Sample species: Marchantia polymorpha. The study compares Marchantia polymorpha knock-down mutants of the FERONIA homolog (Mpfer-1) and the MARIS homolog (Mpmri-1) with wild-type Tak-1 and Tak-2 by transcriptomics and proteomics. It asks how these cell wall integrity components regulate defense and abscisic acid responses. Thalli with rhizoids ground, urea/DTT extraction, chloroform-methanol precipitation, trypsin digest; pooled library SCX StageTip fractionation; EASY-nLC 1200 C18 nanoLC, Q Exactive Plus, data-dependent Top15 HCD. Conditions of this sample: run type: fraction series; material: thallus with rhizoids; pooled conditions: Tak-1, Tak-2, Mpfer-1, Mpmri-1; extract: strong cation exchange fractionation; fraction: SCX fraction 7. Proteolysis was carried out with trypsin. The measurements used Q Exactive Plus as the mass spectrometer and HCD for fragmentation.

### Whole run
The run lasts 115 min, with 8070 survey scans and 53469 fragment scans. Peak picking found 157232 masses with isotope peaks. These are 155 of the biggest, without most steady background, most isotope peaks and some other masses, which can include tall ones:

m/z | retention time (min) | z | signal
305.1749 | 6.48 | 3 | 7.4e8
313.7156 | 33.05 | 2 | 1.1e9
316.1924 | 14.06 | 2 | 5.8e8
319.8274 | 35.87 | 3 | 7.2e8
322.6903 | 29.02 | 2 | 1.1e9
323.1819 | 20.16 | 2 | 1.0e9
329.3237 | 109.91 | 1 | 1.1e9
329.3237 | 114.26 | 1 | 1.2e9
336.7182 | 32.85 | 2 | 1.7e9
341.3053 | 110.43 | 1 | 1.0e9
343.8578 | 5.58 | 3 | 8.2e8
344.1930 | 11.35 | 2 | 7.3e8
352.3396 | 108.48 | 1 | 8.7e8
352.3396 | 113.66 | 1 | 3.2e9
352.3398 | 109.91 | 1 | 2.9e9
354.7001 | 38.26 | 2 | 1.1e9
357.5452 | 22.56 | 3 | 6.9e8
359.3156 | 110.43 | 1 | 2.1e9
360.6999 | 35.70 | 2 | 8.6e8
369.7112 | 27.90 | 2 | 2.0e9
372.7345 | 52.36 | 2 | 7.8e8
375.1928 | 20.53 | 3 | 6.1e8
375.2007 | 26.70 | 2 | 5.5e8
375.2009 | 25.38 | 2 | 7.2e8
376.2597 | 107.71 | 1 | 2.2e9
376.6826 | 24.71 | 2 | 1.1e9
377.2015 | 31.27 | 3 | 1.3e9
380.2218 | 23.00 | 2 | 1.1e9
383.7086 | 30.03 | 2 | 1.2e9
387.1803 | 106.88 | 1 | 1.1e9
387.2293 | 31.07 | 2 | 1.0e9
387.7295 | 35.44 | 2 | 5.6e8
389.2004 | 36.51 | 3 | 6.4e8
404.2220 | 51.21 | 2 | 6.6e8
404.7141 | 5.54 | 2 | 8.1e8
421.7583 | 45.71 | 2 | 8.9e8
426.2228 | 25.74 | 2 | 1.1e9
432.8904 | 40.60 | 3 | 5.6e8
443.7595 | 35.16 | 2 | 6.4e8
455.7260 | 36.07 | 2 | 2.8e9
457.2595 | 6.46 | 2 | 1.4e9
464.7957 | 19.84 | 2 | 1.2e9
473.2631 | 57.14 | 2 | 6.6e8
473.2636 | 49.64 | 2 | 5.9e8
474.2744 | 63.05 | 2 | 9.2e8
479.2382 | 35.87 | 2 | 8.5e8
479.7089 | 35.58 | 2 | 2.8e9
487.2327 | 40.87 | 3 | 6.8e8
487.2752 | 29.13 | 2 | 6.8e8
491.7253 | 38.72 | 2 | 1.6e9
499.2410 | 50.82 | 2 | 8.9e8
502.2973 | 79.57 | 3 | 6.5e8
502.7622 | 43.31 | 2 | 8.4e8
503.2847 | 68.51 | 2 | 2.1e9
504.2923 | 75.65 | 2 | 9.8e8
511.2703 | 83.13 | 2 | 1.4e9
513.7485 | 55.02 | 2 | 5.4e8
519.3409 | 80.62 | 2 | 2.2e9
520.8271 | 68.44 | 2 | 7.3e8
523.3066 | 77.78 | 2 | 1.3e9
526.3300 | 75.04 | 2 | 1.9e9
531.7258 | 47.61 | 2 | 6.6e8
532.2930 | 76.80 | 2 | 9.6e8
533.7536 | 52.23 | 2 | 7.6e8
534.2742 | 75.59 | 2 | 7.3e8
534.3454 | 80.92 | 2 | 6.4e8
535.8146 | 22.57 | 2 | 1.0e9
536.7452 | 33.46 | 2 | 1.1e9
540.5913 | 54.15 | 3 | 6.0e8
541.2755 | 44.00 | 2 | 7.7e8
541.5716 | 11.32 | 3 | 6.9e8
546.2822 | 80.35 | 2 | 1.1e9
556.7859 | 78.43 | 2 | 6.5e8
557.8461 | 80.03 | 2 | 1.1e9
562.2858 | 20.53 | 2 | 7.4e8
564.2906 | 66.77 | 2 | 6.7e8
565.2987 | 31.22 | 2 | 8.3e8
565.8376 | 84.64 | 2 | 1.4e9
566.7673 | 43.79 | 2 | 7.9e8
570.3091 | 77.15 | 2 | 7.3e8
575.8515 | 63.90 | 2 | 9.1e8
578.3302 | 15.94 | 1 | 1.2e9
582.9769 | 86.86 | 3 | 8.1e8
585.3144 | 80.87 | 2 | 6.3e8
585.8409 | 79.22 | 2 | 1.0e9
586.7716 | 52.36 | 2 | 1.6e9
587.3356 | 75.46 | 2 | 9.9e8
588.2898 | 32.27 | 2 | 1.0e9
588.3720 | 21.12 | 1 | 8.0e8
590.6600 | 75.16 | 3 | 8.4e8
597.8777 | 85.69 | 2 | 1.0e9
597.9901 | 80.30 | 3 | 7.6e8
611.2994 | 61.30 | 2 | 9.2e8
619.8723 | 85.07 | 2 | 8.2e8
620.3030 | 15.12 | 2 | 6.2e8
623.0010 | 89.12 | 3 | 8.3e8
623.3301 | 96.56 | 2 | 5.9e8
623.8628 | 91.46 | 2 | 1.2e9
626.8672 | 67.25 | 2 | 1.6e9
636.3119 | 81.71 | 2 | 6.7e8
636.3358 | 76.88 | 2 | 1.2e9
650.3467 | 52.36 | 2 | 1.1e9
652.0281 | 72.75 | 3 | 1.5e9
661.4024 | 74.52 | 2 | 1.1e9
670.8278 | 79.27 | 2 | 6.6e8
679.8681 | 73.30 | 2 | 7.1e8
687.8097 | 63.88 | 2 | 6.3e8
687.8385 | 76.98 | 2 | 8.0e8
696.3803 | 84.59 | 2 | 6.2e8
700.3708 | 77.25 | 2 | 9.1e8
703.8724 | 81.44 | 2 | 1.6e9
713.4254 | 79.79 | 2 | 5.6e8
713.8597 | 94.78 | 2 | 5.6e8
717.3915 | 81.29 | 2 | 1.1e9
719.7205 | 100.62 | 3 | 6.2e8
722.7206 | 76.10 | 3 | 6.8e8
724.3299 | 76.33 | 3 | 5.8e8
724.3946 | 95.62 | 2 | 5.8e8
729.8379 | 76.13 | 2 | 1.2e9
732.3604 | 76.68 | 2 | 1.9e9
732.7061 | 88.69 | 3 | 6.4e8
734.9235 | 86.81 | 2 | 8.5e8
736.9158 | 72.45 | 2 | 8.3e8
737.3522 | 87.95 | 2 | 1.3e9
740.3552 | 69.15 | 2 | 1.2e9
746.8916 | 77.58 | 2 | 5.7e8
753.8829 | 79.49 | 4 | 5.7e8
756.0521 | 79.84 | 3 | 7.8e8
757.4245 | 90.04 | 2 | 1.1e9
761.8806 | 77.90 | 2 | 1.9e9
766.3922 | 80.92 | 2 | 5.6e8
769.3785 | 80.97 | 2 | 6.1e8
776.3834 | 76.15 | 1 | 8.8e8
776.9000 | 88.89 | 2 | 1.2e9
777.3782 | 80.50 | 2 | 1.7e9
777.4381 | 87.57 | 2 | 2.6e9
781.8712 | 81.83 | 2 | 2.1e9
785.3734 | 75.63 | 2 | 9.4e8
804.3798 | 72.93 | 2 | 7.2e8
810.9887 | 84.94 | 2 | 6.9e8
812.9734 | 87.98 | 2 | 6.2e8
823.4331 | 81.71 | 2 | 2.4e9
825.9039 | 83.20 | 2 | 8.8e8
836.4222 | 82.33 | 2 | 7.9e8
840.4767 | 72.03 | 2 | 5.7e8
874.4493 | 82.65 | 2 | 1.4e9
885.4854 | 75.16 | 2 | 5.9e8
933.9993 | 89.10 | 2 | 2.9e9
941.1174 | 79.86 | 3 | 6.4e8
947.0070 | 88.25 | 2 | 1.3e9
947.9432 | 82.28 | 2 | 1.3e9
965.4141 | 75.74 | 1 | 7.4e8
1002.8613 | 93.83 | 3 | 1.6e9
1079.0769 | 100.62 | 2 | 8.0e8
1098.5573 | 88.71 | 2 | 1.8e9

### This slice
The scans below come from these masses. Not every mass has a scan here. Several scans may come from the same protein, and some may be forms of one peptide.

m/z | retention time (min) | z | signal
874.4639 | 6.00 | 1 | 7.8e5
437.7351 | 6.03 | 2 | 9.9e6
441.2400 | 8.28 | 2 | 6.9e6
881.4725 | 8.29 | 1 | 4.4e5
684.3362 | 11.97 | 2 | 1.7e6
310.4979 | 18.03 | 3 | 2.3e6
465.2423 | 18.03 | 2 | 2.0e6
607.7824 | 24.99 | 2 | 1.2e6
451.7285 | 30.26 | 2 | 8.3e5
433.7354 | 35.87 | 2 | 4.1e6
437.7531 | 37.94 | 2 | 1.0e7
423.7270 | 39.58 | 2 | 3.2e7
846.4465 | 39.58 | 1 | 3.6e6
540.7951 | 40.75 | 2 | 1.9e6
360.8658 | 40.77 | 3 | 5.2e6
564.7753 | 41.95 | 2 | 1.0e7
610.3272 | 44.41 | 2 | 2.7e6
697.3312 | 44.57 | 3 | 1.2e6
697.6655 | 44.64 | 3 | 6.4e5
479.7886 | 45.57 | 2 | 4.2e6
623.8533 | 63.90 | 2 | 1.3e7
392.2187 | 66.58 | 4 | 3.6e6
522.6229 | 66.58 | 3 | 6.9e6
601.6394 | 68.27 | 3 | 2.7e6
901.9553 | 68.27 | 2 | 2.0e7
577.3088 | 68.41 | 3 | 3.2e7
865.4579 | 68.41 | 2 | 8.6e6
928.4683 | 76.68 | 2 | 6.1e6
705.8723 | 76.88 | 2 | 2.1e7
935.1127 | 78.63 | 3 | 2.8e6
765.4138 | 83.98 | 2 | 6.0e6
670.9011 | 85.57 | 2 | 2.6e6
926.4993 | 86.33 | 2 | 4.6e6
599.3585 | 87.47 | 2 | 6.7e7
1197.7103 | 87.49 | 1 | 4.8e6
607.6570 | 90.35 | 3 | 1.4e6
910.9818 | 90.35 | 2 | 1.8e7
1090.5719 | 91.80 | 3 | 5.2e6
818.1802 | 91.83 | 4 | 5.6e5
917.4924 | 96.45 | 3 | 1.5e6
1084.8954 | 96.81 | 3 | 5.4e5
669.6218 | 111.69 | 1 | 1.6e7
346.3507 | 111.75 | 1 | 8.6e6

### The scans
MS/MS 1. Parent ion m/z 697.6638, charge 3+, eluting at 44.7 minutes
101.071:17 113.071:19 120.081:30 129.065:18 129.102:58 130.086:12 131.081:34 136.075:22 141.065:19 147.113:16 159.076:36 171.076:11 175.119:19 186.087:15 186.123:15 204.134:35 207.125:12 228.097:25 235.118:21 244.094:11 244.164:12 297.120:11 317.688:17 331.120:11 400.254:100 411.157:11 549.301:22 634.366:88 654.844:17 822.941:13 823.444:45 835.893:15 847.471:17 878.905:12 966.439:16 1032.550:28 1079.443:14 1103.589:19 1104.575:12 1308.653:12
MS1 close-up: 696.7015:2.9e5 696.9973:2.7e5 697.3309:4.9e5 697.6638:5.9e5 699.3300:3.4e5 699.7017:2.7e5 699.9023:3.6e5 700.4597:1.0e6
Best hit: GTSSSSM[+15.9949]Q[+0.9840]GFAGQNVPHPVGK at M+1, probability 35%; else GTSSSSM[+15.9949]QGFAGQNVPHPVGK at M+2, probability 30%; else GTSSSSM[+15.9949]QGFAGQ[+0.9840]NVPHPVGK at M+1, probability 20%
The extra dalton could be deamidation or an isotope peak.
From: UBX domain-containing protein (AXG93_1783s1110, A0A176VDC3)
Ion assignments (first sequence): y1 147.113, y2 204.134, y4 400.254, y6 634.366, y6^2 317.688, y8 847.471, y10 1032.550, y11 1103.589, y16^2 835.893, y19^2 966.439, b2 159.076, y1-H2O 129.102, y1-NH3 130.086, y2-H2O 186.123, b2-H2O 141.065, b3-H2O 228.097, a2 131.081, AG internal 129.065, GQ internal 186.087, PH-CO internal 207.125, PH internal 235.118, imm. Q 101.071, imm. F 120.081

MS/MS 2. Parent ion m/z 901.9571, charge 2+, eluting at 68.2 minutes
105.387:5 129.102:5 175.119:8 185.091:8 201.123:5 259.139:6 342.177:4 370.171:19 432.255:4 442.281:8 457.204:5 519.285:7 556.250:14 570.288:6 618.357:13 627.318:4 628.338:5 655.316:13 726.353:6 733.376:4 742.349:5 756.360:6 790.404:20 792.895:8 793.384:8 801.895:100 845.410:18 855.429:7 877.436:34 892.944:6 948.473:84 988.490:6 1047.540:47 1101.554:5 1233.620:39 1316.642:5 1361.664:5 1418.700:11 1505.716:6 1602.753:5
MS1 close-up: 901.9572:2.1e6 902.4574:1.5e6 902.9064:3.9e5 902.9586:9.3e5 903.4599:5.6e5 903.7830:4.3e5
Best hit: ISPSGQWVASGDVSGTVR, probability 99%
From: Anaphase-promoting complex subunit 4 WD40 domain-containing protein (AXG93_4448s1090, A0A176VCS9)
Ion assignments: y1 175.119, y4 432.255, y5 519.285, y6 618.357, y7 733.376, y8 790.404, y9 877.436, y10 948.473, y11 1047.540, y12 1233.620, y13 1361.664, y14 1418.700, y15 1505.716, y16^2 801.895, y17^2 845.410, b2 201.123, b6 570.288, b7 756.360, b8 855.429, y16-H2O^2 792.895, y16-NH3^2 793.384, parent-H2O^2 892.944, SP internal 185.091, PSGQ internal 370.171, PSGQW internal 556.250, PSGQWV internal 655.316

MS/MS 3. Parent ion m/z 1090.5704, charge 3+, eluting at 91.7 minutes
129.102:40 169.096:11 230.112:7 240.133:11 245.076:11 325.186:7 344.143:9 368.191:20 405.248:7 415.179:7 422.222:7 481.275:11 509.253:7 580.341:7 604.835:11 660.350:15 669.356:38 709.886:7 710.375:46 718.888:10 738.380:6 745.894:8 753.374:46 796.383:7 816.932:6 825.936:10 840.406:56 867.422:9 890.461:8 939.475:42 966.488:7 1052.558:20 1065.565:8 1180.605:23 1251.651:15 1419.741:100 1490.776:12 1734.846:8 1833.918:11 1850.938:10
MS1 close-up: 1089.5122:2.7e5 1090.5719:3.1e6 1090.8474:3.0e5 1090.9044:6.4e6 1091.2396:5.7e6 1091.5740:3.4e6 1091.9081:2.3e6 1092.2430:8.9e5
Best hit: QTIKPPPIAFDEVVDEAPAAQIVSPFSTSSK, probability 99%
From: NIF system FeS cluster assembly NifU C-terminal domain-containing protein (AXG93_3544s1000, A0A176VPP8)
Ion assignments: y4 422.222, y5 509.253, y7 753.374, y8 840.406, y9 939.475, y10 1052.558, y11 1180.605, y12 1251.651, y14 1419.741, y14^2 710.375, y15 1490.776, y15^2 745.894, y17 1734.846, y18 1833.918, b2 230.112, b11^2 604.835, b12^2 669.356, b13^2 718.888, b15^2 825.936, b16^2 890.461, b17 1850.938, y1-H2O 129.102, b3-H2O 325.186, b12-H2O^2 660.350, b13-H2O^2 709.886, b15-H2O^2 816.932, AP internal 169.096, APA internal 240.133, DE internal 245.076, DEV internal 344.143, PAAQ internal 368.191, PPPI internal 405.248, VDEA internal 415.179, PAAQI internal 481.275, PAAQIV internal 580.341

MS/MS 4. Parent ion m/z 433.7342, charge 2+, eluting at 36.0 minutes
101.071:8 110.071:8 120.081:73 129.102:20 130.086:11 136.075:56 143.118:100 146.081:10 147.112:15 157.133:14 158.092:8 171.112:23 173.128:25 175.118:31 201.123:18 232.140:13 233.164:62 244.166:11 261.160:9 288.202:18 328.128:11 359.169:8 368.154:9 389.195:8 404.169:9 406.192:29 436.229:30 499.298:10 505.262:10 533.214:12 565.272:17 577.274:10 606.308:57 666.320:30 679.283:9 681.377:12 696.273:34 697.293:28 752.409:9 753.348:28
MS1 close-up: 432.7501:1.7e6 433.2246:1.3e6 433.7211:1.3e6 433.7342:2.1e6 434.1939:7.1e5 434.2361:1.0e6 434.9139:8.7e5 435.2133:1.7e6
Best hit: FITVGSDK, probability 99%
From: Anaphase-promoting complex subunit 4 WD40 domain-containing protein (AXG93_4448s1090, A0A176VCS9)
Ion assignments: y1 147.112, y4 406.192, y5 505.262, y6 606.308, b2 261.160, y1-H2O 129.102, y1-NH3 130.086, a2 233.164, imm. F 120.081
Likely interfering peptide: LSTEGFGR (2+, m/z 433.72): y1 175.118, b2 201.123, y2 232.140, y4 436.229, y5 565.272, y6 666.320, y7 753.348

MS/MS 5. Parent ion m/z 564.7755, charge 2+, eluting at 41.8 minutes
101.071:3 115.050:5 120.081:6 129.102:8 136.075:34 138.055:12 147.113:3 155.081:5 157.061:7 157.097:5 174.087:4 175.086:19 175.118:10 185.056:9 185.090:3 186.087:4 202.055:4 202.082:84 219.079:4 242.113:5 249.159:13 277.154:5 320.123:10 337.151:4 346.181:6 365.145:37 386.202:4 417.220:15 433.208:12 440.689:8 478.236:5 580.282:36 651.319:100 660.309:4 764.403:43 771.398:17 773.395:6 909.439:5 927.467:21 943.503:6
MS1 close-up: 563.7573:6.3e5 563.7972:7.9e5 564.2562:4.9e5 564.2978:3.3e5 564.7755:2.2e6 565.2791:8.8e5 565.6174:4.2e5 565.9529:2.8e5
Best hit: SNYIAYANGR, probability 99%
From: Anaphase-promoting complex subunit 4 WD40 domain-containing protein (AXG93_4448s1090, A0A176VCS9)
Ion assignments: y1 175.118, y3 346.181, y4 417.220, y5 580.282, y6 651.319, y7 764.403, y8 927.467, b2 202.082, b3 365.145, b2-NH3 185.056, a2 174.087, a3 337.151, AN internal 186.087, YI-CO internal 249.159, YI internal 277.154, imm. Y 136.075

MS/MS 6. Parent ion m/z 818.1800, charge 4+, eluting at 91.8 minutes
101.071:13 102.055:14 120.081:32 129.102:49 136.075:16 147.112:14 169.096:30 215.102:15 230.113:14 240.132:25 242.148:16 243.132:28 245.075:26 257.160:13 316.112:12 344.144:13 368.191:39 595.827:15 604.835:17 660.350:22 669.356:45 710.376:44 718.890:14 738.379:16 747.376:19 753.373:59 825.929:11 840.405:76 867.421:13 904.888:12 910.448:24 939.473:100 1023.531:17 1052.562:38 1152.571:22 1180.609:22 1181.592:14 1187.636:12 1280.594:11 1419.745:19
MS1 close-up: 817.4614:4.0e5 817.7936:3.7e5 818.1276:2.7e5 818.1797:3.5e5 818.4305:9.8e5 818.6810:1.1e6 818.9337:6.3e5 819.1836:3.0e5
The same neutral mass as scan 3, at another charge and at about the same time. Shared peaks include that scan's b15^2, y7, y8, y9, y10, y11, y14 and y14^2.
Best hit: QTIKPPPIAFDEVVDEAPAAQIVSPFSTSSK, probability 90%
From: NIF system FeS cluster assembly NifU C-terminal domain-containing protein (AXG93_3544s1000, A0A176VPP8)
Ion assignments: y1 147.112, y7 753.373, y8 840.405, y9 939.473, y10 1052.562, y11 1180.609, y14 1419.745, y14^2 710.376, b2 230.113, b11^2 604.835, b12^2 669.356, b13^2 718.890, b15^2 825.929, y1-H2O 129.102, b11-H2O^2 595.827, b12-H2O^2 660.350, a1 101.071, AP internal 169.096, VD internal 215.102, APA internal 240.132, QI internal 242.148, DE internal 245.075, DEA internal 316.112, DEV internal 344.144, PAAQ internal 368.191, imm. E 102.055, imm. F 120.081

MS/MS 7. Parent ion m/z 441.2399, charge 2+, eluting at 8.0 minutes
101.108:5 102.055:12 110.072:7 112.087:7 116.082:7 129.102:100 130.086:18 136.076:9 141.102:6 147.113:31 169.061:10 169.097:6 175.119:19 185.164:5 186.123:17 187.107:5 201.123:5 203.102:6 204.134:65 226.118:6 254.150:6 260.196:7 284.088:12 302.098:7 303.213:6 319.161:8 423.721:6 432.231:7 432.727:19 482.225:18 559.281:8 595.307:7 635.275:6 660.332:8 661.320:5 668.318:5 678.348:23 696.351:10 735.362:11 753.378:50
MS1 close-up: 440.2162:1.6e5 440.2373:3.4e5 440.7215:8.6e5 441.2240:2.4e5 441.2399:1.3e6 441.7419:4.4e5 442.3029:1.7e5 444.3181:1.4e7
Best hit: KGTIYDGK, probability 99%
From: Anaphase-promoting complex subunit 4 WD40 domain-containing protein (AXG93_4448s1090, A0A176VCS9)
Ion assignments: y1 147.113, y2 204.134, y3 319.161, y4 482.225, y5 595.307, y6 696.351, y7 753.378, b2 186.123, b6 678.348, b7 735.362, y1-H2O 129.102, y1-NH3 130.086, y2-NH3 187.107, b2-NH3 169.097, b6-H2O 660.332, b6-NH3 661.320, a1 101.108, parent-H2O^2 432.231, parent-NH3^2 432.727, imm. Y 136.076

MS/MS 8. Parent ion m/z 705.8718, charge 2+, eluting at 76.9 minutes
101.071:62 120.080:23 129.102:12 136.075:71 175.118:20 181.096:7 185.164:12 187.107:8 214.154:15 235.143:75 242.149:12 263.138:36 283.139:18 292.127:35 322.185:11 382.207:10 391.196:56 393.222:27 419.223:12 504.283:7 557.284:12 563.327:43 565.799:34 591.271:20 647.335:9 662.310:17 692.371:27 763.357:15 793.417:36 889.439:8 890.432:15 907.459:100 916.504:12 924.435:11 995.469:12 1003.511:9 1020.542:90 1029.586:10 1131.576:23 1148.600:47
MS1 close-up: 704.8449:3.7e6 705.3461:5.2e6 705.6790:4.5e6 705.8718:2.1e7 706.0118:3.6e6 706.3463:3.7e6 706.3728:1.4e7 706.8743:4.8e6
Best hit: VYQLNTEGIAFR, probability 99%
From: Protein TIC 22, chloroplastic (Mp_4g00880, A0AAF6B503)
Ion assignments: y1 175.118, y2 322.185, y3 393.222, y5 563.327, y6 692.371, y7 793.417, y8 907.459, y9 1020.542, y10 1148.600, b2 263.138, b3 391.196, b4 504.283, y8-NH3 890.432, y9-NH3 1003.511, y10-NH3 1131.576, y10-H2O^2 565.799, y11-H2O^2 647.335, a2 235.143, QL-CO internal 214.154, QL internal 242.149, YQ internal 292.127, imm. Q 101.071, imm. F 120.080, imm. Y 136.075

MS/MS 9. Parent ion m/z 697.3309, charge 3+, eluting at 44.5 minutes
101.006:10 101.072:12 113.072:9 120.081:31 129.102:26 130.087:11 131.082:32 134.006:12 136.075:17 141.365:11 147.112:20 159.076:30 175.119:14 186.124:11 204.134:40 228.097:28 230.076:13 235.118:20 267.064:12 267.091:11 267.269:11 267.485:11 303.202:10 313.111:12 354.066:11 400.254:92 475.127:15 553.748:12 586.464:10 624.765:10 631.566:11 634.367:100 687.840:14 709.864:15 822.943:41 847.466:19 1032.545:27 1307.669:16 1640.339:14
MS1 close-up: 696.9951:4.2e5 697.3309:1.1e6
Best hit: GTSSSSM[+15.9949]QGFAGQNVPHPVGK at M+1, probability 90%
From: UBX domain-containing protein (AXG93_1783s1110, A0A176VDC3)
Ion assignments: y1 147.112, y2 204.134, y3 303.202, y4 400.254, y6 634.367, y8 847.466, y10 1032.545, y13 1307.669, b2 159.076, y1-H2O 129.102, y1-NH3 130.087, y2-H2O 186.124, y14-NH3^2 709.864, b3-H2O 228.097, a2 131.082, PH internal 235.118, imm. Q 101.072, imm. F 120.081

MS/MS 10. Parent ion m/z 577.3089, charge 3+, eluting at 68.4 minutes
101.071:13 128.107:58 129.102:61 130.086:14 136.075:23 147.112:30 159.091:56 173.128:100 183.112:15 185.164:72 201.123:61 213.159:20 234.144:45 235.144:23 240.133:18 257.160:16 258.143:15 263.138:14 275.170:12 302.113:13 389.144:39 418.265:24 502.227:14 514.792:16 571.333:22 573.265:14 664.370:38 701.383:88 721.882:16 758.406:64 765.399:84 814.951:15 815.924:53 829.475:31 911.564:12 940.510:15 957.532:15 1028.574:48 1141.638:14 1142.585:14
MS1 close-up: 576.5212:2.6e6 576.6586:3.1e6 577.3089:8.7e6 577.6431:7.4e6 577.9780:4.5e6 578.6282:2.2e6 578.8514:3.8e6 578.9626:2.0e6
Best hit: VTSDWLAQKPADALSK, probability 99%
From: Uncharacterized protein (AXG93_4324s1310, A0A176VZX2)
Ion assignments: y1 147.112, y2 234.144, y4 418.265, y7 701.383, y8 829.475, y9 957.532, y10 1028.574, y10^2 514.792, y11^2 571.333, y12^2 664.370, y13^2 721.882, y14^2 765.399, y15^2 815.924, b2 201.123, y1-H2O 129.102, y1-NH3 130.086, y5-H2O^2 258.143, y9-NH3 940.510, b2-H2O 183.112, a2 173.128, QK internal 257.160, DW internal 302.113, SDW internal 389.144, SDWL internal 502.227, imm. Q 101.071, imm. W 159.091

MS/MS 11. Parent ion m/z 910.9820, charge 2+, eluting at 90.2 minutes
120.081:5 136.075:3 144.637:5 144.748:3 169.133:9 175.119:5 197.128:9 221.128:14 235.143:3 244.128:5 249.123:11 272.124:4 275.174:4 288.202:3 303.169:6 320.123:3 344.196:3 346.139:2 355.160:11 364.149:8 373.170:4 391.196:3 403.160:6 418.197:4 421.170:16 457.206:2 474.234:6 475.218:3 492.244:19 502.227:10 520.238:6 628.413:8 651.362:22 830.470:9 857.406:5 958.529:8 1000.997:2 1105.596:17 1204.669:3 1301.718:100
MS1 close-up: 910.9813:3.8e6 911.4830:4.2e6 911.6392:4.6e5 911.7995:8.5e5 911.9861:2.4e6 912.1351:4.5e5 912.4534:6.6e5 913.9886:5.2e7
Best hit: TFDGVPVFQSDNLILR, probability 99%
From: Protein TIC 22, chloroplastic (Mp_4g00880, A0AAF6B503)
Ion assignments: y1 175.119, y2 288.202, y5 628.413, y7 830.470, y8 958.529, y9 1105.596, y10 1204.669, y11 1301.718, y11^2 651.362, b2 249.123, b3 364.149, b4 421.170, b5 520.238, b3-H2O 346.139, b4-H2O 403.160, b5-H2O 502.227, a2 221.128, a5 492.244, VP-CO internal 169.133, VP internal 197.128, DGV internal 272.124, FDG internal 320.123, PVF internal 344.196, imm. F 120.081

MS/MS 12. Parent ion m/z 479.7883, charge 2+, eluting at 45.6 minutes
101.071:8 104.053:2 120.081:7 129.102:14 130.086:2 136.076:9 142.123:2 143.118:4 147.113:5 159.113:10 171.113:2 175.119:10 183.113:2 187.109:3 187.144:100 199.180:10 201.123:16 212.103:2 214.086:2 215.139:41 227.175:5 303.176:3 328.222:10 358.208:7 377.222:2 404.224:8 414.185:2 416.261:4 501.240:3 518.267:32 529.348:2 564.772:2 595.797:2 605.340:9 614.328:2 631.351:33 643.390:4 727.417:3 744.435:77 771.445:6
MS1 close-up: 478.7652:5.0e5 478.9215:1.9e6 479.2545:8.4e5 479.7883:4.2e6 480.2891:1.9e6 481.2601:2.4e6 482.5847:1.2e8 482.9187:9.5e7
Best hit: TILLNGATR, probability 99%
From: Uncharacterized protein (AXG93_4324s1310, A0A176VZX2)
Ion assignments: y1 175.119, y4 404.224, y5 518.267, y6 631.351, y7 744.435, b2 215.139, b3 328.222, y5-NH3 501.240, y6-NH3 614.328, a2 187.144, IL-CO internal 199.180, IL internal 227.175

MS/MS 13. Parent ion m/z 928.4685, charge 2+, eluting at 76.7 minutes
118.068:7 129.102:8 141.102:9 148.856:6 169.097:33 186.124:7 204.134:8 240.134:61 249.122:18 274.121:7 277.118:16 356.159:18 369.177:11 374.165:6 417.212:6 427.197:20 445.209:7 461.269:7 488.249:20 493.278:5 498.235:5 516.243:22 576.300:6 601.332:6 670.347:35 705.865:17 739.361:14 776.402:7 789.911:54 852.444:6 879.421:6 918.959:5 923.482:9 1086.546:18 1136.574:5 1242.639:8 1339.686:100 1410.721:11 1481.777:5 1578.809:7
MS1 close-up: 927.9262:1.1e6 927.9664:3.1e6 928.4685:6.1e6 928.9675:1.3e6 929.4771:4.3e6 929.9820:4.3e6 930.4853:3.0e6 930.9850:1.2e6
Best hit: unidentified

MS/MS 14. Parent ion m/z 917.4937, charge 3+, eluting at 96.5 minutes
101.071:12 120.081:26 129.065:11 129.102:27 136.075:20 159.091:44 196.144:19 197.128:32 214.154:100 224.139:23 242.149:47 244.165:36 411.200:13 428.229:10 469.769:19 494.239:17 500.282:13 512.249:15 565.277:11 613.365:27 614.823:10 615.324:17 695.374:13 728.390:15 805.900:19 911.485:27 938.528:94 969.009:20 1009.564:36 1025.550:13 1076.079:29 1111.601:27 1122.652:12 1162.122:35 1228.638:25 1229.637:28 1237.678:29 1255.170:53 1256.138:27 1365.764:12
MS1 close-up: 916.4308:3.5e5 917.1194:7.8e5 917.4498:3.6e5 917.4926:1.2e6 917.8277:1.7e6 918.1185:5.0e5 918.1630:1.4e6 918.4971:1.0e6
Best hit: QIWTATLAEEELKDLAPLDLGAQPK, probability 99%
From: Anaphase-promoting complex subunit 4 WD40 domain-containing protein (AXG93_4448s1090, A0A176VCS9)
Ion assignments: y2 244.165, y5 500.282, y6 613.365, y7 728.390, y9 938.528, y9^2 469.769, y10 1009.564, y11 1122.652, y12 1237.678, y13 1365.764, y18^2 969.009, y19^2 1025.550, y20^2 1076.079, y21^2 1111.601, y22^2 1162.122, y23^2 1255.170, b2 242.149, b3 428.229, y1-H2O 129.102, b2-H2O 224.139, b3-NH3 411.200, b4-NH3 512.249, b14-H2O^2 805.900, a1 101.071, a2 214.154, parent-H2O^3 911.485, GA internal 129.065, imm. W 159.091

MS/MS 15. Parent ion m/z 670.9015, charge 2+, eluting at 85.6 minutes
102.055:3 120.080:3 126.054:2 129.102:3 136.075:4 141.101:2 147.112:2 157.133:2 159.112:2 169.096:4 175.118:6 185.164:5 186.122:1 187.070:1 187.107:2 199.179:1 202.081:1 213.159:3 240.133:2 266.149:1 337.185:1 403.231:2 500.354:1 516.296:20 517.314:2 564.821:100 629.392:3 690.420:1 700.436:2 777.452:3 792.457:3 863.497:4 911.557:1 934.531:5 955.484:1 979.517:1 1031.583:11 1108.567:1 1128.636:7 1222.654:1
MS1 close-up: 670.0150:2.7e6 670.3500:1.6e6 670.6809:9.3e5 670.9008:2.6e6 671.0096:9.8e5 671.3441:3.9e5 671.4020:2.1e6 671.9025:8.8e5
Best hit: LVPPAAYELVLR, probability 99%
From: Uncharacterized protein (AXG93_4324s1310, A0A176VZX2)
Ion assignments: y1 175.118, y4 500.354, y5 629.392, y6 792.457, y7 863.497, y8 934.531, y9 1031.583, y9^2 516.296, y10 1128.636, y10^2 564.821, b2 213.159, a2 185.164, PA-CO internal 141.101, PA internal 169.096, PAA internal 240.133, PPA internal 266.149, PPAA internal 337.185, imm. E 102.055, imm. Y 136.075

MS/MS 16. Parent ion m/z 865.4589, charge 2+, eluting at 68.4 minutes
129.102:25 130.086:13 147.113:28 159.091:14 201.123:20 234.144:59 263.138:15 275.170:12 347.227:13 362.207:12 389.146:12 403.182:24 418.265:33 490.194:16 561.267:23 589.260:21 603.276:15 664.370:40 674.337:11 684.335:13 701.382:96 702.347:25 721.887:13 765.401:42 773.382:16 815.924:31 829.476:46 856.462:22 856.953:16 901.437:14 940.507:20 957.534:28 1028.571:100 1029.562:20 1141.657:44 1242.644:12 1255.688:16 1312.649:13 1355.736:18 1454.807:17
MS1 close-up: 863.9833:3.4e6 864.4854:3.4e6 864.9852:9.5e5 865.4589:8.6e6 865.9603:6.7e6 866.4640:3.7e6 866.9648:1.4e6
Same neutral mass as scan 10, in a different charge state and at about the same time. Recurring here: scan 10's y7, y8, y9, y10, y12^2, y13^2, y14^2 and y15^2.
Best hit: VTSDWLAQKPADALSK, probability 99%
From: Uncharacterized protein (AXG93_4324s1310, A0A176VZX2)
Ion assignments: y1 147.113, y2 234.144, y3 347.227, y4 418.265, y7 701.382, y8 829.476, y9 957.534, y10 1028.571, y11 1141.657, y12^2 664.370, y13^2 721.887, y14^2 765.401, y15^2 815.924, b2 201.123, b4 403.182, b5 589.260, b6 702.347, b7 773.382, b8 901.437, b12 1312.649, y1-H2O 129.102, y1-NH3 130.086, y9-NH3 940.507, b6-H2O 684.335, a5 561.267, SDW internal 389.146, TSDW internal 490.194, imm. W 159.091

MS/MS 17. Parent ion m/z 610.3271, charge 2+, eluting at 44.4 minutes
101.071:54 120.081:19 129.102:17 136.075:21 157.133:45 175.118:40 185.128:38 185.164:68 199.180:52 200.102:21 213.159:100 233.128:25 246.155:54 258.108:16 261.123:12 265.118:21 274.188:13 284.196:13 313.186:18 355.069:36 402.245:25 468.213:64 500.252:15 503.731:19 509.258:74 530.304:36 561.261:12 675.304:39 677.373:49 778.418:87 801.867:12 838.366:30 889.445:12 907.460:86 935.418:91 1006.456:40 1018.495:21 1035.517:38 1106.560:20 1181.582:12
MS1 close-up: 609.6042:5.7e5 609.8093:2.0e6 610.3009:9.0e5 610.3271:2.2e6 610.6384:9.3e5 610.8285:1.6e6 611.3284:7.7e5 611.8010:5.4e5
Best hit: LAQETFQQVR, probability 99%
From: SET domain-containing protein (MARPO_0082s0074, A0A2R6WK59)
Ion assignments: y1 175.118, y2 274.188, y3 402.245, y4 530.304, y5 677.373, y6 778.418, y7 907.460, y8 1035.517, y9 1106.560, b2 185.128, b3 313.186, y7-H2O 889.445, y8-NH3 1018.495, y8-H2O^2 509.258, a2 157.133, AQ internal 200.102, QE internal 258.108, imm. Q 101.071, imm. F 120.081

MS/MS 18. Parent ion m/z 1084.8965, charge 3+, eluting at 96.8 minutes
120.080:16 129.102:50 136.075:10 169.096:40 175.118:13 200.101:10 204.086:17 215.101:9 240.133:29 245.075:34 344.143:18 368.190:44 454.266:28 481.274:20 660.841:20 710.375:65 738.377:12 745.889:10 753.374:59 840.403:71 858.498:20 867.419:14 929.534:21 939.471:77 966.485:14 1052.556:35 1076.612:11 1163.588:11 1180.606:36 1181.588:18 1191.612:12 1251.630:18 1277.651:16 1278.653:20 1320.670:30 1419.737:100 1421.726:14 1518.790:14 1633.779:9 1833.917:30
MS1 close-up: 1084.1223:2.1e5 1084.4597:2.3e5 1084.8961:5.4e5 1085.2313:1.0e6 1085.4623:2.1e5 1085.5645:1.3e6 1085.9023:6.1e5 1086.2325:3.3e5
Against scan 3, this peptide measures about 17.02 Da lighter. Shared peaks include that scan's y7, y8, y9, y10, y11 and y15^2. Shifted by that mass, divided by the ion's charge: scan 3's b12^2 to 660.841, b13^2 to 710.375, b17 to 1833.917.
Best hit: [-17.0265]-QTIKPPPIAFDEVVDEAPAAQIVSPFSTSSK, probability 90%
From: NIF system FeS cluster assembly NifU C-terminal domain-containing protein (AXG93_3544s1000, A0A176VPP8)
Ion assignments: y7 753.374, y8 840.403, y9 939.471, y10 1052.556, y11 1180.606, y15^2 745.889, b4 454.266, b8 858.498, b9 929.534, b10 1076.612, b12 1320.670, b12^2 660.841, b13 1419.737, b13^2 710.375, b14 1518.790, b17 1833.917, y1-H2O 129.102, y7-H2O^2 368.190, y11-NH3 1163.588, AP internal 169.096, AQ internal 200.101, VD internal 215.101, APA internal 240.133, DE internal 245.075, DEV internal 344.143, PAAQI internal 481.274, imm. F 120.080

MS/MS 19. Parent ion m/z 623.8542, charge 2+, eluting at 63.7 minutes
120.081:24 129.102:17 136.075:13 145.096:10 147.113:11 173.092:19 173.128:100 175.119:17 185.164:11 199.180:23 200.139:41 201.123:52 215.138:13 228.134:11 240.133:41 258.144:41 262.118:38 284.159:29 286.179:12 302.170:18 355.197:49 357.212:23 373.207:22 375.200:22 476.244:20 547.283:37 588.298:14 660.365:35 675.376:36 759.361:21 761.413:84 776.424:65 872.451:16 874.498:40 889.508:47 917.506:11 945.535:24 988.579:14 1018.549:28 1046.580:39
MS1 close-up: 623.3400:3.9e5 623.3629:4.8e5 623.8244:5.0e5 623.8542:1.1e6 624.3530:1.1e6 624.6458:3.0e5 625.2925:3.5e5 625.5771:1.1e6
Best hit: SITAITLATNGGK, probability 99%
From: Anaphase-promoting complex subunit 4 WD40 domain-containing protein (AXG93_4448s1090, A0A176VCS9)
Ion assignments: y1 147.113, y4 375.200, y5 476.244, y6 547.283, y7 660.365, y8 761.413, y9 874.498, y10 945.535, y11 1046.580, b2 201.123, b3 302.170, b4 373.207, y1-H2O 129.102, b3-H2O 284.159, b4-H2O 355.197, a2 173.128, TA-CO internal 145.096, TA internal 173.092, IT internal 215.138

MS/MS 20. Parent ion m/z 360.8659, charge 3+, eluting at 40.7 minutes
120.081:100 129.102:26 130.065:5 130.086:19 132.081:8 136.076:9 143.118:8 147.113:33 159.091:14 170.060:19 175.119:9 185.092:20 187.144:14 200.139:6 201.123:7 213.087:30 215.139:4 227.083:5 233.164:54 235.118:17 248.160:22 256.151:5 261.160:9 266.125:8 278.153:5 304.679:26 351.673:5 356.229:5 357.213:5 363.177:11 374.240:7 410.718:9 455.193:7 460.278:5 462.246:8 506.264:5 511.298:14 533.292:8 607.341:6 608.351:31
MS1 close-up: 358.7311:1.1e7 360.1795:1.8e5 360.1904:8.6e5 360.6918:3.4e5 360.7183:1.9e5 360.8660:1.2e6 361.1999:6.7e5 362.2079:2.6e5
Best hit: FLPDPHQVK, probability 99%
From: Protein TIC 22, chloroplastic (Mp_4g00880, A0AAF6B503)
Ion assignments: y1 147.113, y3 374.240, y4 511.298, y4^2 256.151, y5 608.351, y5^2 304.679, y7^2 410.718, b2 261.160, y1-H2O 129.102, y1-NH3 130.086, y3-H2O 356.229, y3-NH3 357.213, a2 233.164, PD-CO internal 185.092, PD internal 213.087, PH internal 235.118, HQ internal 266.125, PHQ internal 363.177, PHQV internal 462.246, imm. F 120.081

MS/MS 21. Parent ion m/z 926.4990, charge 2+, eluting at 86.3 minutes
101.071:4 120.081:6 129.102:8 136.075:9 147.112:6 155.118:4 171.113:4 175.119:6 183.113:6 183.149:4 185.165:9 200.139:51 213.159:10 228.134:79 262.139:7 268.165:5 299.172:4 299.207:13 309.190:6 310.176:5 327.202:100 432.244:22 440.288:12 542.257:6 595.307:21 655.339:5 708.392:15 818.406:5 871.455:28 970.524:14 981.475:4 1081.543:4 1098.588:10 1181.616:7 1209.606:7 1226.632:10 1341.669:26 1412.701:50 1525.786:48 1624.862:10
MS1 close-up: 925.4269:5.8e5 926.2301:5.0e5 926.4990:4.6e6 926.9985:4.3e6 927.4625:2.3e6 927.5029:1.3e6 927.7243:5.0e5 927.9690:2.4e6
Best hit: NLVIADQQVYLYGLDK, probability 99%
From: Anaphase-promoting complex subunit 4 WD40 domain-containing protein (AXG93_4448s1090, A0A176VCS9)
Ion assignments: y1 147.112, y2 262.139, y4 432.244, y5 595.307, y6 708.392, y7 871.455, y8 970.524, y9 1098.588, y10 1226.632, y11 1341.669, y12 1412.701, y13 1525.786, y14 1624.862, b2 228.134, b3 327.202, b4 440.288, y1-H2O 129.102, y9-NH3 1081.543, y10-NH3 1209.606, b3-H2O 309.190, b3-NH3 310.176, a2 200.139, a3 299.207, GL internal 171.113, LV-CO internal 185.165, LV internal 213.159, imm. Q 101.071, imm. Y 136.075

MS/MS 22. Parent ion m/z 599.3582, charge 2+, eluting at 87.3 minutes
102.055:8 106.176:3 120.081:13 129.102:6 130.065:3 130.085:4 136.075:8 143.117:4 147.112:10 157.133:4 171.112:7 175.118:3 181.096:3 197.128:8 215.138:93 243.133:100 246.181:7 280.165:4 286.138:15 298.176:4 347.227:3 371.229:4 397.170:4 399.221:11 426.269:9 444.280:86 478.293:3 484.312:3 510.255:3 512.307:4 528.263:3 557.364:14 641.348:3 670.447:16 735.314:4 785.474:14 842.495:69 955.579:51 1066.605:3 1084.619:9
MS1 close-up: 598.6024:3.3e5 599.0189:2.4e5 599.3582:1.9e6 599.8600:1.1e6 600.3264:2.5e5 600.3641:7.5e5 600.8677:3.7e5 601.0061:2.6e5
Best hit: LEIGDLLPTVK, probability 99%
From: Anaphase-promoting complex subunit 4 WD40 domain-containing protein (AXG93_4448s1090, A0A176VCS9)
Ion assignments: y1 147.112, y2 246.181, y3 347.227, y4 444.280, y5 557.364, y6 670.447, y7 785.474, y8 842.495, y9 955.579, y9^2 478.293, y10 1084.619, b2 243.133, b5 528.263, b6 641.348, y1-H2O 129.102, y1-NH3 130.085, y4-H2O 426.269, y10-H2O 1066.605, b5-H2O 510.255, a2 215.138, IG-CO internal 143.117, IG internal 171.112, PTV-H2O internal 280.165, IGD internal 286.138, PTV internal 298.176, IGDL internal 399.221, imm. E 102.055

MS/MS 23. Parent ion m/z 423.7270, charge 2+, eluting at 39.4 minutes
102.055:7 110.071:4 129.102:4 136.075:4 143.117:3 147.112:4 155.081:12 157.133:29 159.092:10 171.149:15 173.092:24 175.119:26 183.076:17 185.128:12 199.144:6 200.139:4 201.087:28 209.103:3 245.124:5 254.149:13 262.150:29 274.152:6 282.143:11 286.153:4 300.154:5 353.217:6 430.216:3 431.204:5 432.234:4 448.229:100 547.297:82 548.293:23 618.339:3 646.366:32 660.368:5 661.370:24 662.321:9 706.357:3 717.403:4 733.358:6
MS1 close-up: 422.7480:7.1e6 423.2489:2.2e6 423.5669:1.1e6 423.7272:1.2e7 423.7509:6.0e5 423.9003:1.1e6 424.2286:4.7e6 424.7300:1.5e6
Best hit: EAVVWSR, probability 99%
From: Anaphase-promoting complex subunit 4 WD40 domain-containing protein (AXG93_4448s1090, A0A176VCS9)
Ion assignments: y1 175.119, y2 262.150, y3 448.229, y4 547.297, y4^2 274.152, y5 646.366, y6 717.403, b2 201.087, b3 300.154, y2-NH3 245.124, y3-H2O 430.216, y3-NH3 431.204, b2-H2O 183.076, b3-H2O 282.143, a1 102.055, a2 173.092, VV-CO internal 171.149, VV internal 199.144, VW internal 286.153, imm. W 159.092

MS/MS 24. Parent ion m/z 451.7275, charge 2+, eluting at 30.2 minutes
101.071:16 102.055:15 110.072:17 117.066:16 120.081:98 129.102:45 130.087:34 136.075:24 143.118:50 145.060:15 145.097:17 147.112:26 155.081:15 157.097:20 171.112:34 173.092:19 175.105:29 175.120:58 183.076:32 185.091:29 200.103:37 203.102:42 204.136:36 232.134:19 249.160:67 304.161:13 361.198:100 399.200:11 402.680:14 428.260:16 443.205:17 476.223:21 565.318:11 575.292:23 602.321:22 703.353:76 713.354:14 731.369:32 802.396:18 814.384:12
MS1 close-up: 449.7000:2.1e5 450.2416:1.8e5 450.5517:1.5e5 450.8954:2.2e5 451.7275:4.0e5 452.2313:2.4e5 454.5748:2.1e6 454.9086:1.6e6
Best hit: AQQVDWR, probability 99%
From: UBX domain-containing protein (AXG93_1783s1110, A0A176VDC3)
Ion assignments: y1 175.120, y2 361.198, y3 476.223, y4 575.292, y5 703.353, b2 200.103, y6-NH3 814.384, b2-NH3 183.076, imm. Q 101.071

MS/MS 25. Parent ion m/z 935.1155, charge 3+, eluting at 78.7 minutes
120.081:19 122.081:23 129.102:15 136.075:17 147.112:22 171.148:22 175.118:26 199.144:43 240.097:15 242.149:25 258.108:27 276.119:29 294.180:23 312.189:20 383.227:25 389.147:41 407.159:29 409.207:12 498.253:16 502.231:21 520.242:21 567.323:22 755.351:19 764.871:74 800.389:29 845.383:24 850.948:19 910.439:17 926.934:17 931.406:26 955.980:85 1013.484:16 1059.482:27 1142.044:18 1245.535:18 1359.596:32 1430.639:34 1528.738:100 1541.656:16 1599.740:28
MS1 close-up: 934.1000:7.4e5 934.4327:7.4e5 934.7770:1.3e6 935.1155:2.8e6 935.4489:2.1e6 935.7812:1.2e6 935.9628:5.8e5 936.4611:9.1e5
Best hit: TSSMIEQDPTLAPGDSLTLHNSSSWK at M+1, probability 90%
From: SET domain-containing protein (MARPO_0082s0074, A0A2R6WK59)
Ion assignments: y1 147.112, y7 845.383, y14 1528.738, y14^2 764.871, y15^2 800.389, y18^2 955.980, y21^2 1142.044, b3 276.119, b4 407.159, b5 520.242, y1-H2O 129.102, b3-H2O 258.108, b4-H2O 389.147, b5-H2O 502.231, PTL-H2O internal 294.180, PTL internal 312.189, PTLA internal 383.227

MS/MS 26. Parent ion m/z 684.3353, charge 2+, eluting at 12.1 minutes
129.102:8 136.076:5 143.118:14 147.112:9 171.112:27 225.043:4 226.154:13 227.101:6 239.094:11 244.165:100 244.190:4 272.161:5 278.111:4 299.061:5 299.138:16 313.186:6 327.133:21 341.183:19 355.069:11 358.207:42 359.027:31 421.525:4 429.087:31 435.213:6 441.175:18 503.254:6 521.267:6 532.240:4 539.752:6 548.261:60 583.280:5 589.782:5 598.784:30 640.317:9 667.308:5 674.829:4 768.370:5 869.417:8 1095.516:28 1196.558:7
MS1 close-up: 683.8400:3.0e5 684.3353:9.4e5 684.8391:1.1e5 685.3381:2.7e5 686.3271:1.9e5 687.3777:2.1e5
Best hit: AVTPETQHEQAR at M+1, probability 90%
From: histone deacetylase (AXG93_4019s1130, A0A176WL65)
Ion assignments: y4 503.254, y5 640.317, y6 768.370, y7 869.417, y7^2 435.213, y9 1095.516, y9^2 548.261, y10 1196.558, y10^2 598.784, b2 171.112, b3 272.161, y9-NH3^2 539.752, y10-H2O^2 589.782, a2 143.118, a3 244.165, parent-H2O^2 674.829, PE internal 227.101

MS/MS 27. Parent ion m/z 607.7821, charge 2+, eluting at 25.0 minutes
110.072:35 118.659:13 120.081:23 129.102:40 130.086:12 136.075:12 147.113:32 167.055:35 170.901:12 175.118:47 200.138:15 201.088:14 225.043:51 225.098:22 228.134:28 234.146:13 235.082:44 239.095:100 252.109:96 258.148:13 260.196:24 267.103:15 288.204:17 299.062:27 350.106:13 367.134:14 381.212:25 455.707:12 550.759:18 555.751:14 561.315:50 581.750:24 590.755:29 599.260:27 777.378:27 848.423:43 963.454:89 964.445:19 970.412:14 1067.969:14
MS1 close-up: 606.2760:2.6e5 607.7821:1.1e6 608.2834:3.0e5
Best hit: NHDASEPAFAR, probability 99%
From: histone deacetylase (AXG93_4019s1130, A0A176WL65)
Ion assignments: y1 175.118, y5 561.315, y7 777.378, y8 848.423, y9 963.454, y10^2 550.759, b2 252.109, b3 367.134, b2-NH3 235.082, b3-NH3 350.106, parent-NH3^2 599.260, imm. H 110.072, imm. F 120.081

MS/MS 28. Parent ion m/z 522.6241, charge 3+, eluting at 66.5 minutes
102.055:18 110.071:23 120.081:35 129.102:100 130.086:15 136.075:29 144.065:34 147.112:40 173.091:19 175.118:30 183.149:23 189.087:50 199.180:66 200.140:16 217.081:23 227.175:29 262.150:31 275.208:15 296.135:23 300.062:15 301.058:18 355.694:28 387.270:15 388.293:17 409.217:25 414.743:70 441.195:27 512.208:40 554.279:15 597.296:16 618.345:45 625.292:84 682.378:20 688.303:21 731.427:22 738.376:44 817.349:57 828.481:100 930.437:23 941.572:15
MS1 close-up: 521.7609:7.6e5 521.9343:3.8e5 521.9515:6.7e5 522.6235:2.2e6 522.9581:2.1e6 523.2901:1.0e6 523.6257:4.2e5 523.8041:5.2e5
Best hit: DTSAHLIPLDDLKK, probability 99%
From: Uncharacterized protein (AXG93_4324s1310, A0A176VZX2)
Ion assignments: y1 147.112, y2 275.208, y3 388.293, y5 618.345, y6 731.427, y7 828.481, y7^2 414.743, y8 941.572, b2 217.081, b5 512.208, b6 625.292, b7 738.376, y1-H2O 129.102, y1-NH3 130.086, a2 189.087, a6 597.296, LI-CO internal 199.180, LI internal 227.175, SAH internal 296.135, SAHL internal 409.217, PLDD internal 441.195, PLDDL internal 554.279, PLDDLK internal 682.378, imm. H 110.071

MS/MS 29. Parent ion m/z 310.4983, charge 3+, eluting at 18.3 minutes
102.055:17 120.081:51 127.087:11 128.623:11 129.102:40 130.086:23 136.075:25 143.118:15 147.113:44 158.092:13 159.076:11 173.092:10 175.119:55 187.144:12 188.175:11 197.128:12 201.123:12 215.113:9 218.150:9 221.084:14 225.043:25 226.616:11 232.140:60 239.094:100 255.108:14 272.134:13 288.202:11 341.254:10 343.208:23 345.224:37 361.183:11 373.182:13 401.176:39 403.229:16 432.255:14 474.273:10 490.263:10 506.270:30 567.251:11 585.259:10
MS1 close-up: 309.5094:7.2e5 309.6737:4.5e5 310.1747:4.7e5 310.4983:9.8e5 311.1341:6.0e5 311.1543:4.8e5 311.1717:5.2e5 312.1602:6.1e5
Best hit: DREPSLGR, probability 99%
From: Protein TIC 22, chloroplastic (Mp_4g00880, A0AAF6B503)
Ion assignments: y1 175.119, y2 232.140, y3 345.224, y4 432.255, b2 272.134, b3 401.176, b5 585.259, y1-NH3 158.092, y2-NH3 215.113, b2-NH3 255.108, b5-H2O 567.251, a3 373.182, imm. E 102.055

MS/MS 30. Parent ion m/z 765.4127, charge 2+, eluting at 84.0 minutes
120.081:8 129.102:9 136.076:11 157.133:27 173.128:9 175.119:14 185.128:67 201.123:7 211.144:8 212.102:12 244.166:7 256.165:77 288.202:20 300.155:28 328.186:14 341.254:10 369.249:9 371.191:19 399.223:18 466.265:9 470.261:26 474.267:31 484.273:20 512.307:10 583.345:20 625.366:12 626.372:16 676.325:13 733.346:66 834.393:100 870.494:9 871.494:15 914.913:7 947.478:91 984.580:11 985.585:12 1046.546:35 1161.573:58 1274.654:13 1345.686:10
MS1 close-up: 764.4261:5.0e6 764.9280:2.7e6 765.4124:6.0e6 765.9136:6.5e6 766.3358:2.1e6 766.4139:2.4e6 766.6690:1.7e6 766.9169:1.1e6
Best hit: LAALDVLTGSDGEIR, probability 99%
From: Peroxidase (AXG93_2632s1070, A0A176VWY9)
Ion assignments: y1 175.119, y2 288.202, y4 474.267, y6 676.325, y7 733.346, y8 834.393, y9 947.478, y10 1046.546, y11 1161.573, y12 1274.654, y13 1345.686, b2 185.128, b3 256.165, b4 369.249, b5 484.273, b6 583.345, b5-H2O 466.265, a2 157.133, a4 341.254, ALD internal 300.155, LDV internal 328.186, AALD internal 371.191, ALDV internal 399.223

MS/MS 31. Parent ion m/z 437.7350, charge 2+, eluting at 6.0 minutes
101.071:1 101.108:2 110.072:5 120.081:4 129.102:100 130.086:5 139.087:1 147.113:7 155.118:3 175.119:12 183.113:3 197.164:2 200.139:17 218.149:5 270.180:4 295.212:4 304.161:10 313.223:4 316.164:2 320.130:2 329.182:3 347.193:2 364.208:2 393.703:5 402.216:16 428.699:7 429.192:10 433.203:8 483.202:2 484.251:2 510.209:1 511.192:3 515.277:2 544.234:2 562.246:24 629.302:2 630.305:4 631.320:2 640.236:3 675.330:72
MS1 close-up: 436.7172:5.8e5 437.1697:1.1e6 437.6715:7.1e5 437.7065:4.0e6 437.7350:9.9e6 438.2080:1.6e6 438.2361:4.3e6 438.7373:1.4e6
Best hit: AKLEEER, probability 99%
From: NIF system FeS cluster assembly NifU C-terminal domain-containing protein (AXG93_3544s1000, A0A176VPP8)
Ion assignments: y1 175.119, y2 304.161, y3 433.203, y4 562.246, y5 675.330, y6^2 402.216, b2 200.139, b3 313.223, y4-H2O 544.234, y6-NH3^2 393.703, b2-NH3 183.113, b3-H2O 295.212, imm. K 101.108

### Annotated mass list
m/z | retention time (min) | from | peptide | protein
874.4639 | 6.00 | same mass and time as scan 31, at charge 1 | AKLEEER | NIF system FeS cluster assembly NifU C-terminal domain-containing protein (A0A176VPP8)
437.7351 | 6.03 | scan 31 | AKLEEER | NIF system FeS cluster assembly NifU C-terminal domain-containing protein (A0A176VPP8)
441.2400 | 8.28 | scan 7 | KGTIYDGK | Anaphase-promoting complex subunit 4 WD40 domain-containing protein (A0A176VCS9)
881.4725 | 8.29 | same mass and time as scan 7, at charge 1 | KGTIYDGK | Anaphase-promoting complex subunit 4 WD40 domain-containing protein (A0A176VCS9)
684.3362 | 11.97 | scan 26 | AVTPETQHEQAR at M+1 | histone deacetylase (A0A176WL65)
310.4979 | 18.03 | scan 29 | DREPSLGR | Protein TIC 22, chloroplastic (A0AAF6B503)
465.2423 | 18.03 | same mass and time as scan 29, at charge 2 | DREPSLGR | Protein TIC 22, chloroplastic (A0AAF6B503)
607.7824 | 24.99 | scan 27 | NHDASEPAFAR | histone deacetylase (A0A176WL65)
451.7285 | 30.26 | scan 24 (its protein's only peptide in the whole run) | AQQVDWR | UBX domain-containing protein (A0A176VDC3) (rests on one peptide)
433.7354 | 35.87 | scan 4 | FITVGSDK | Anaphase-promoting complex subunit 4 WD40 domain-containing protein (A0A176VCS9)
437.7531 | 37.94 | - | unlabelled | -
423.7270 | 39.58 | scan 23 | EAVVWSR | Anaphase-promoting complex subunit 4 WD40 domain-containing protein (A0A176VCS9)
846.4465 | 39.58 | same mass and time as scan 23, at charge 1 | EAVVWSR | Anaphase-promoting complex subunit 4 WD40 domain-containing protein (A0A176VCS9)
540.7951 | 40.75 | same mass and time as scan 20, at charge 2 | FLPDPHQVK | Protein TIC 22, chloroplastic (A0AAF6B503)
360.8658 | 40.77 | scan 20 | FLPDPHQVK | Protein TIC 22, chloroplastic (A0AAF6B503)
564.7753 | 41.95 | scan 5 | SNYIAYANGR | Anaphase-promoting complex subunit 4 WD40 domain-containing protein (A0A176VCS9)
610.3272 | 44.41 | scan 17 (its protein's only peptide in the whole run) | LAQETFQQVR | SET domain-containing protein (A0A2R6WK59) (rests on one peptide)
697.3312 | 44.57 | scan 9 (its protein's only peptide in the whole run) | GTSSSSM[+15.9949]QGFAGQNVPHPVGK at M+1 | UBX domain-containing protein (A0A176VDC3) (rests on one peptide)
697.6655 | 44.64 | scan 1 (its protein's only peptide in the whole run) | GTSSSSM[+15.9949]Q[+0.9840]GFAGQNVPHPVGK at M+1 (uncertain) | UBX domain-containing protein (A0A176VDC3) (rests on one peptide)
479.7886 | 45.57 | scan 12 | TILLNGATR | Uncharacterized protein (A0A176VZX2)
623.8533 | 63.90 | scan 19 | SITAITLATNGGK | Anaphase-promoting complex subunit 4 WD40 domain-containing protein (A0A176VCS9)
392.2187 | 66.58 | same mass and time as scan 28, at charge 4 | DTSAHLIPLDDLKK | Uncharacterized protein (A0A176VZX2)
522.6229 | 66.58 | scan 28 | DTSAHLIPLDDLKK | Uncharacterized protein (A0A176VZX2)
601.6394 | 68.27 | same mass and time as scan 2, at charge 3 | ISPSGQWVASGDVSGTVR | Anaphase-promoting complex subunit 4 WD40 domain-containing protein (A0A176VCS9)
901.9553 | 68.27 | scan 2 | ISPSGQWVASGDVSGTVR | Anaphase-promoting complex subunit 4 WD40 domain-containing protein (A0A176VCS9)
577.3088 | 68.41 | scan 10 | VTSDWLAQKPADALSK | Uncharacterized protein (A0A176VZX2)
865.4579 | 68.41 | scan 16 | VTSDWLAQKPADALSK | Uncharacterized protein (A0A176VZX2)
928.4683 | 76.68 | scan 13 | unlabelled | -
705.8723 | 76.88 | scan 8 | VYQLNTEGIAFR | Protein TIC 22, chloroplastic (A0AAF6B503)
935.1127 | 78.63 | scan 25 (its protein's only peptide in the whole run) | TSSMIEQDPTLAPGDSLTLHNSSSWK at M+1 | SET domain-containing protein (A0A2R6WK59) (rests on one peptide)
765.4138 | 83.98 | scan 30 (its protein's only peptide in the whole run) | LAALDVLTGSDGEIR | Peroxidase (A0A176VWY9) (rests on one peptide)
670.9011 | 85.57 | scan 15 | LVPPAAYELVLR | Uncharacterized protein (A0A176VZX2)
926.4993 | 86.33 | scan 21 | NLVIADQQVYLYGLDK | Anaphase-promoting complex subunit 4 WD40 domain-containing protein (A0A176VCS9)
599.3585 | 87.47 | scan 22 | LEIGDLLPTVK | Anaphase-promoting complex subunit 4 WD40 domain-containing protein (A0A176VCS9)
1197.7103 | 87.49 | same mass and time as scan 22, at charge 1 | LEIGDLLPTVK | Anaphase-promoting complex subunit 4 WD40 domain-containing protein (A0A176VCS9)
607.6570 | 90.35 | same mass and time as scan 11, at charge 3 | TFDGVPVFQSDNLILR | Protein TIC 22, chloroplastic (A0AAF6B503)
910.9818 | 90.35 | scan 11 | TFDGVPVFQSDNLILR | Protein TIC 22, chloroplastic (A0AAF6B503)
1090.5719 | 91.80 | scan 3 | QTIKPPPIAFDEVVDEAPAAQIVSPFSTSSK | NIF system FeS cluster assembly NifU C-terminal domain-containing protein (A0A176VPP8)
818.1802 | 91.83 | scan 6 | QTIKPPPIAFDEVVDEAPAAQIVSPFSTSSK | NIF system FeS cluster assembly NifU C-terminal domain-containing protein (A0A176VPP8)
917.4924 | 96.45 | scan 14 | QIWTATLAEEELKDLAPLDLGAQPK | Anaphase-promoting complex subunit 4 WD40 domain-containing protein (A0A176VCS9)
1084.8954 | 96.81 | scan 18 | [-17.0265]-QTIKPPPIAFDEVVDEAPAAQIVSPFSTSSK | NIF system FeS cluster assembly NifU C-terminal domain-containing protein (A0A176VPP8)
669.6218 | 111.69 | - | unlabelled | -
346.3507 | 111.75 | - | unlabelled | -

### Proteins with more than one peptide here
- Scans 1, 9 and 24: 2 peptides of UBX domain-containing protein (AXG93_1783s1110, A0A176VDC3). These scans cover residues 83-89 and 203-223 of its 587 residues.
- Scans 2, 4, 5, 7, 14, 19, 21, 22 and 23: 9 peptides of Anaphase-promoting complex subunit 4 WD40 domain-containing protein (AXG93_4448s1090, A0A176VCS9). These scans cover residues 28-37, 65-82, 237-252, 360-372, 397-448 and 551-557 of its 645 residues.
- Scans 3, 6, 18 and 31: 2 peptides of NIF system FeS cluster assembly NifU C-terminal domain-containing protein (AXG93_3544s1000, A0A176VPP8). These scans cover residues 195-201 and 294-324 of its 483 residues.
- Scans 8, 11, 20 and 29: 4 peptides of Protein TIC 22, chloroplastic (Mp_4g00880, A0AAF6B503). These scans cover residues 189-196, 208-228 and 243-258 of its 351 residues.
- Scans 10, 12, 15, 16 and 28: 4 peptides of Uncharacterized protein (AXG93_4324s1310, A0A176VZX2). These scans cover residues 219-234, 361-369, 374-385 and 490-503 of its 591 residues.
- Scans 17 and 25: 2 peptides of SET domain-containing protein (MARPO_0082s0074, A0A2R6WK59). These scans cover residues 408-433 and 579-588 of its 603 residues.
- Scans 26 and 27: 2 peptides of histone deacetylase (AXG93_4019s1130, A0A176WL65). These scans cover residues 86-97 and 463-473 of its 761 residues.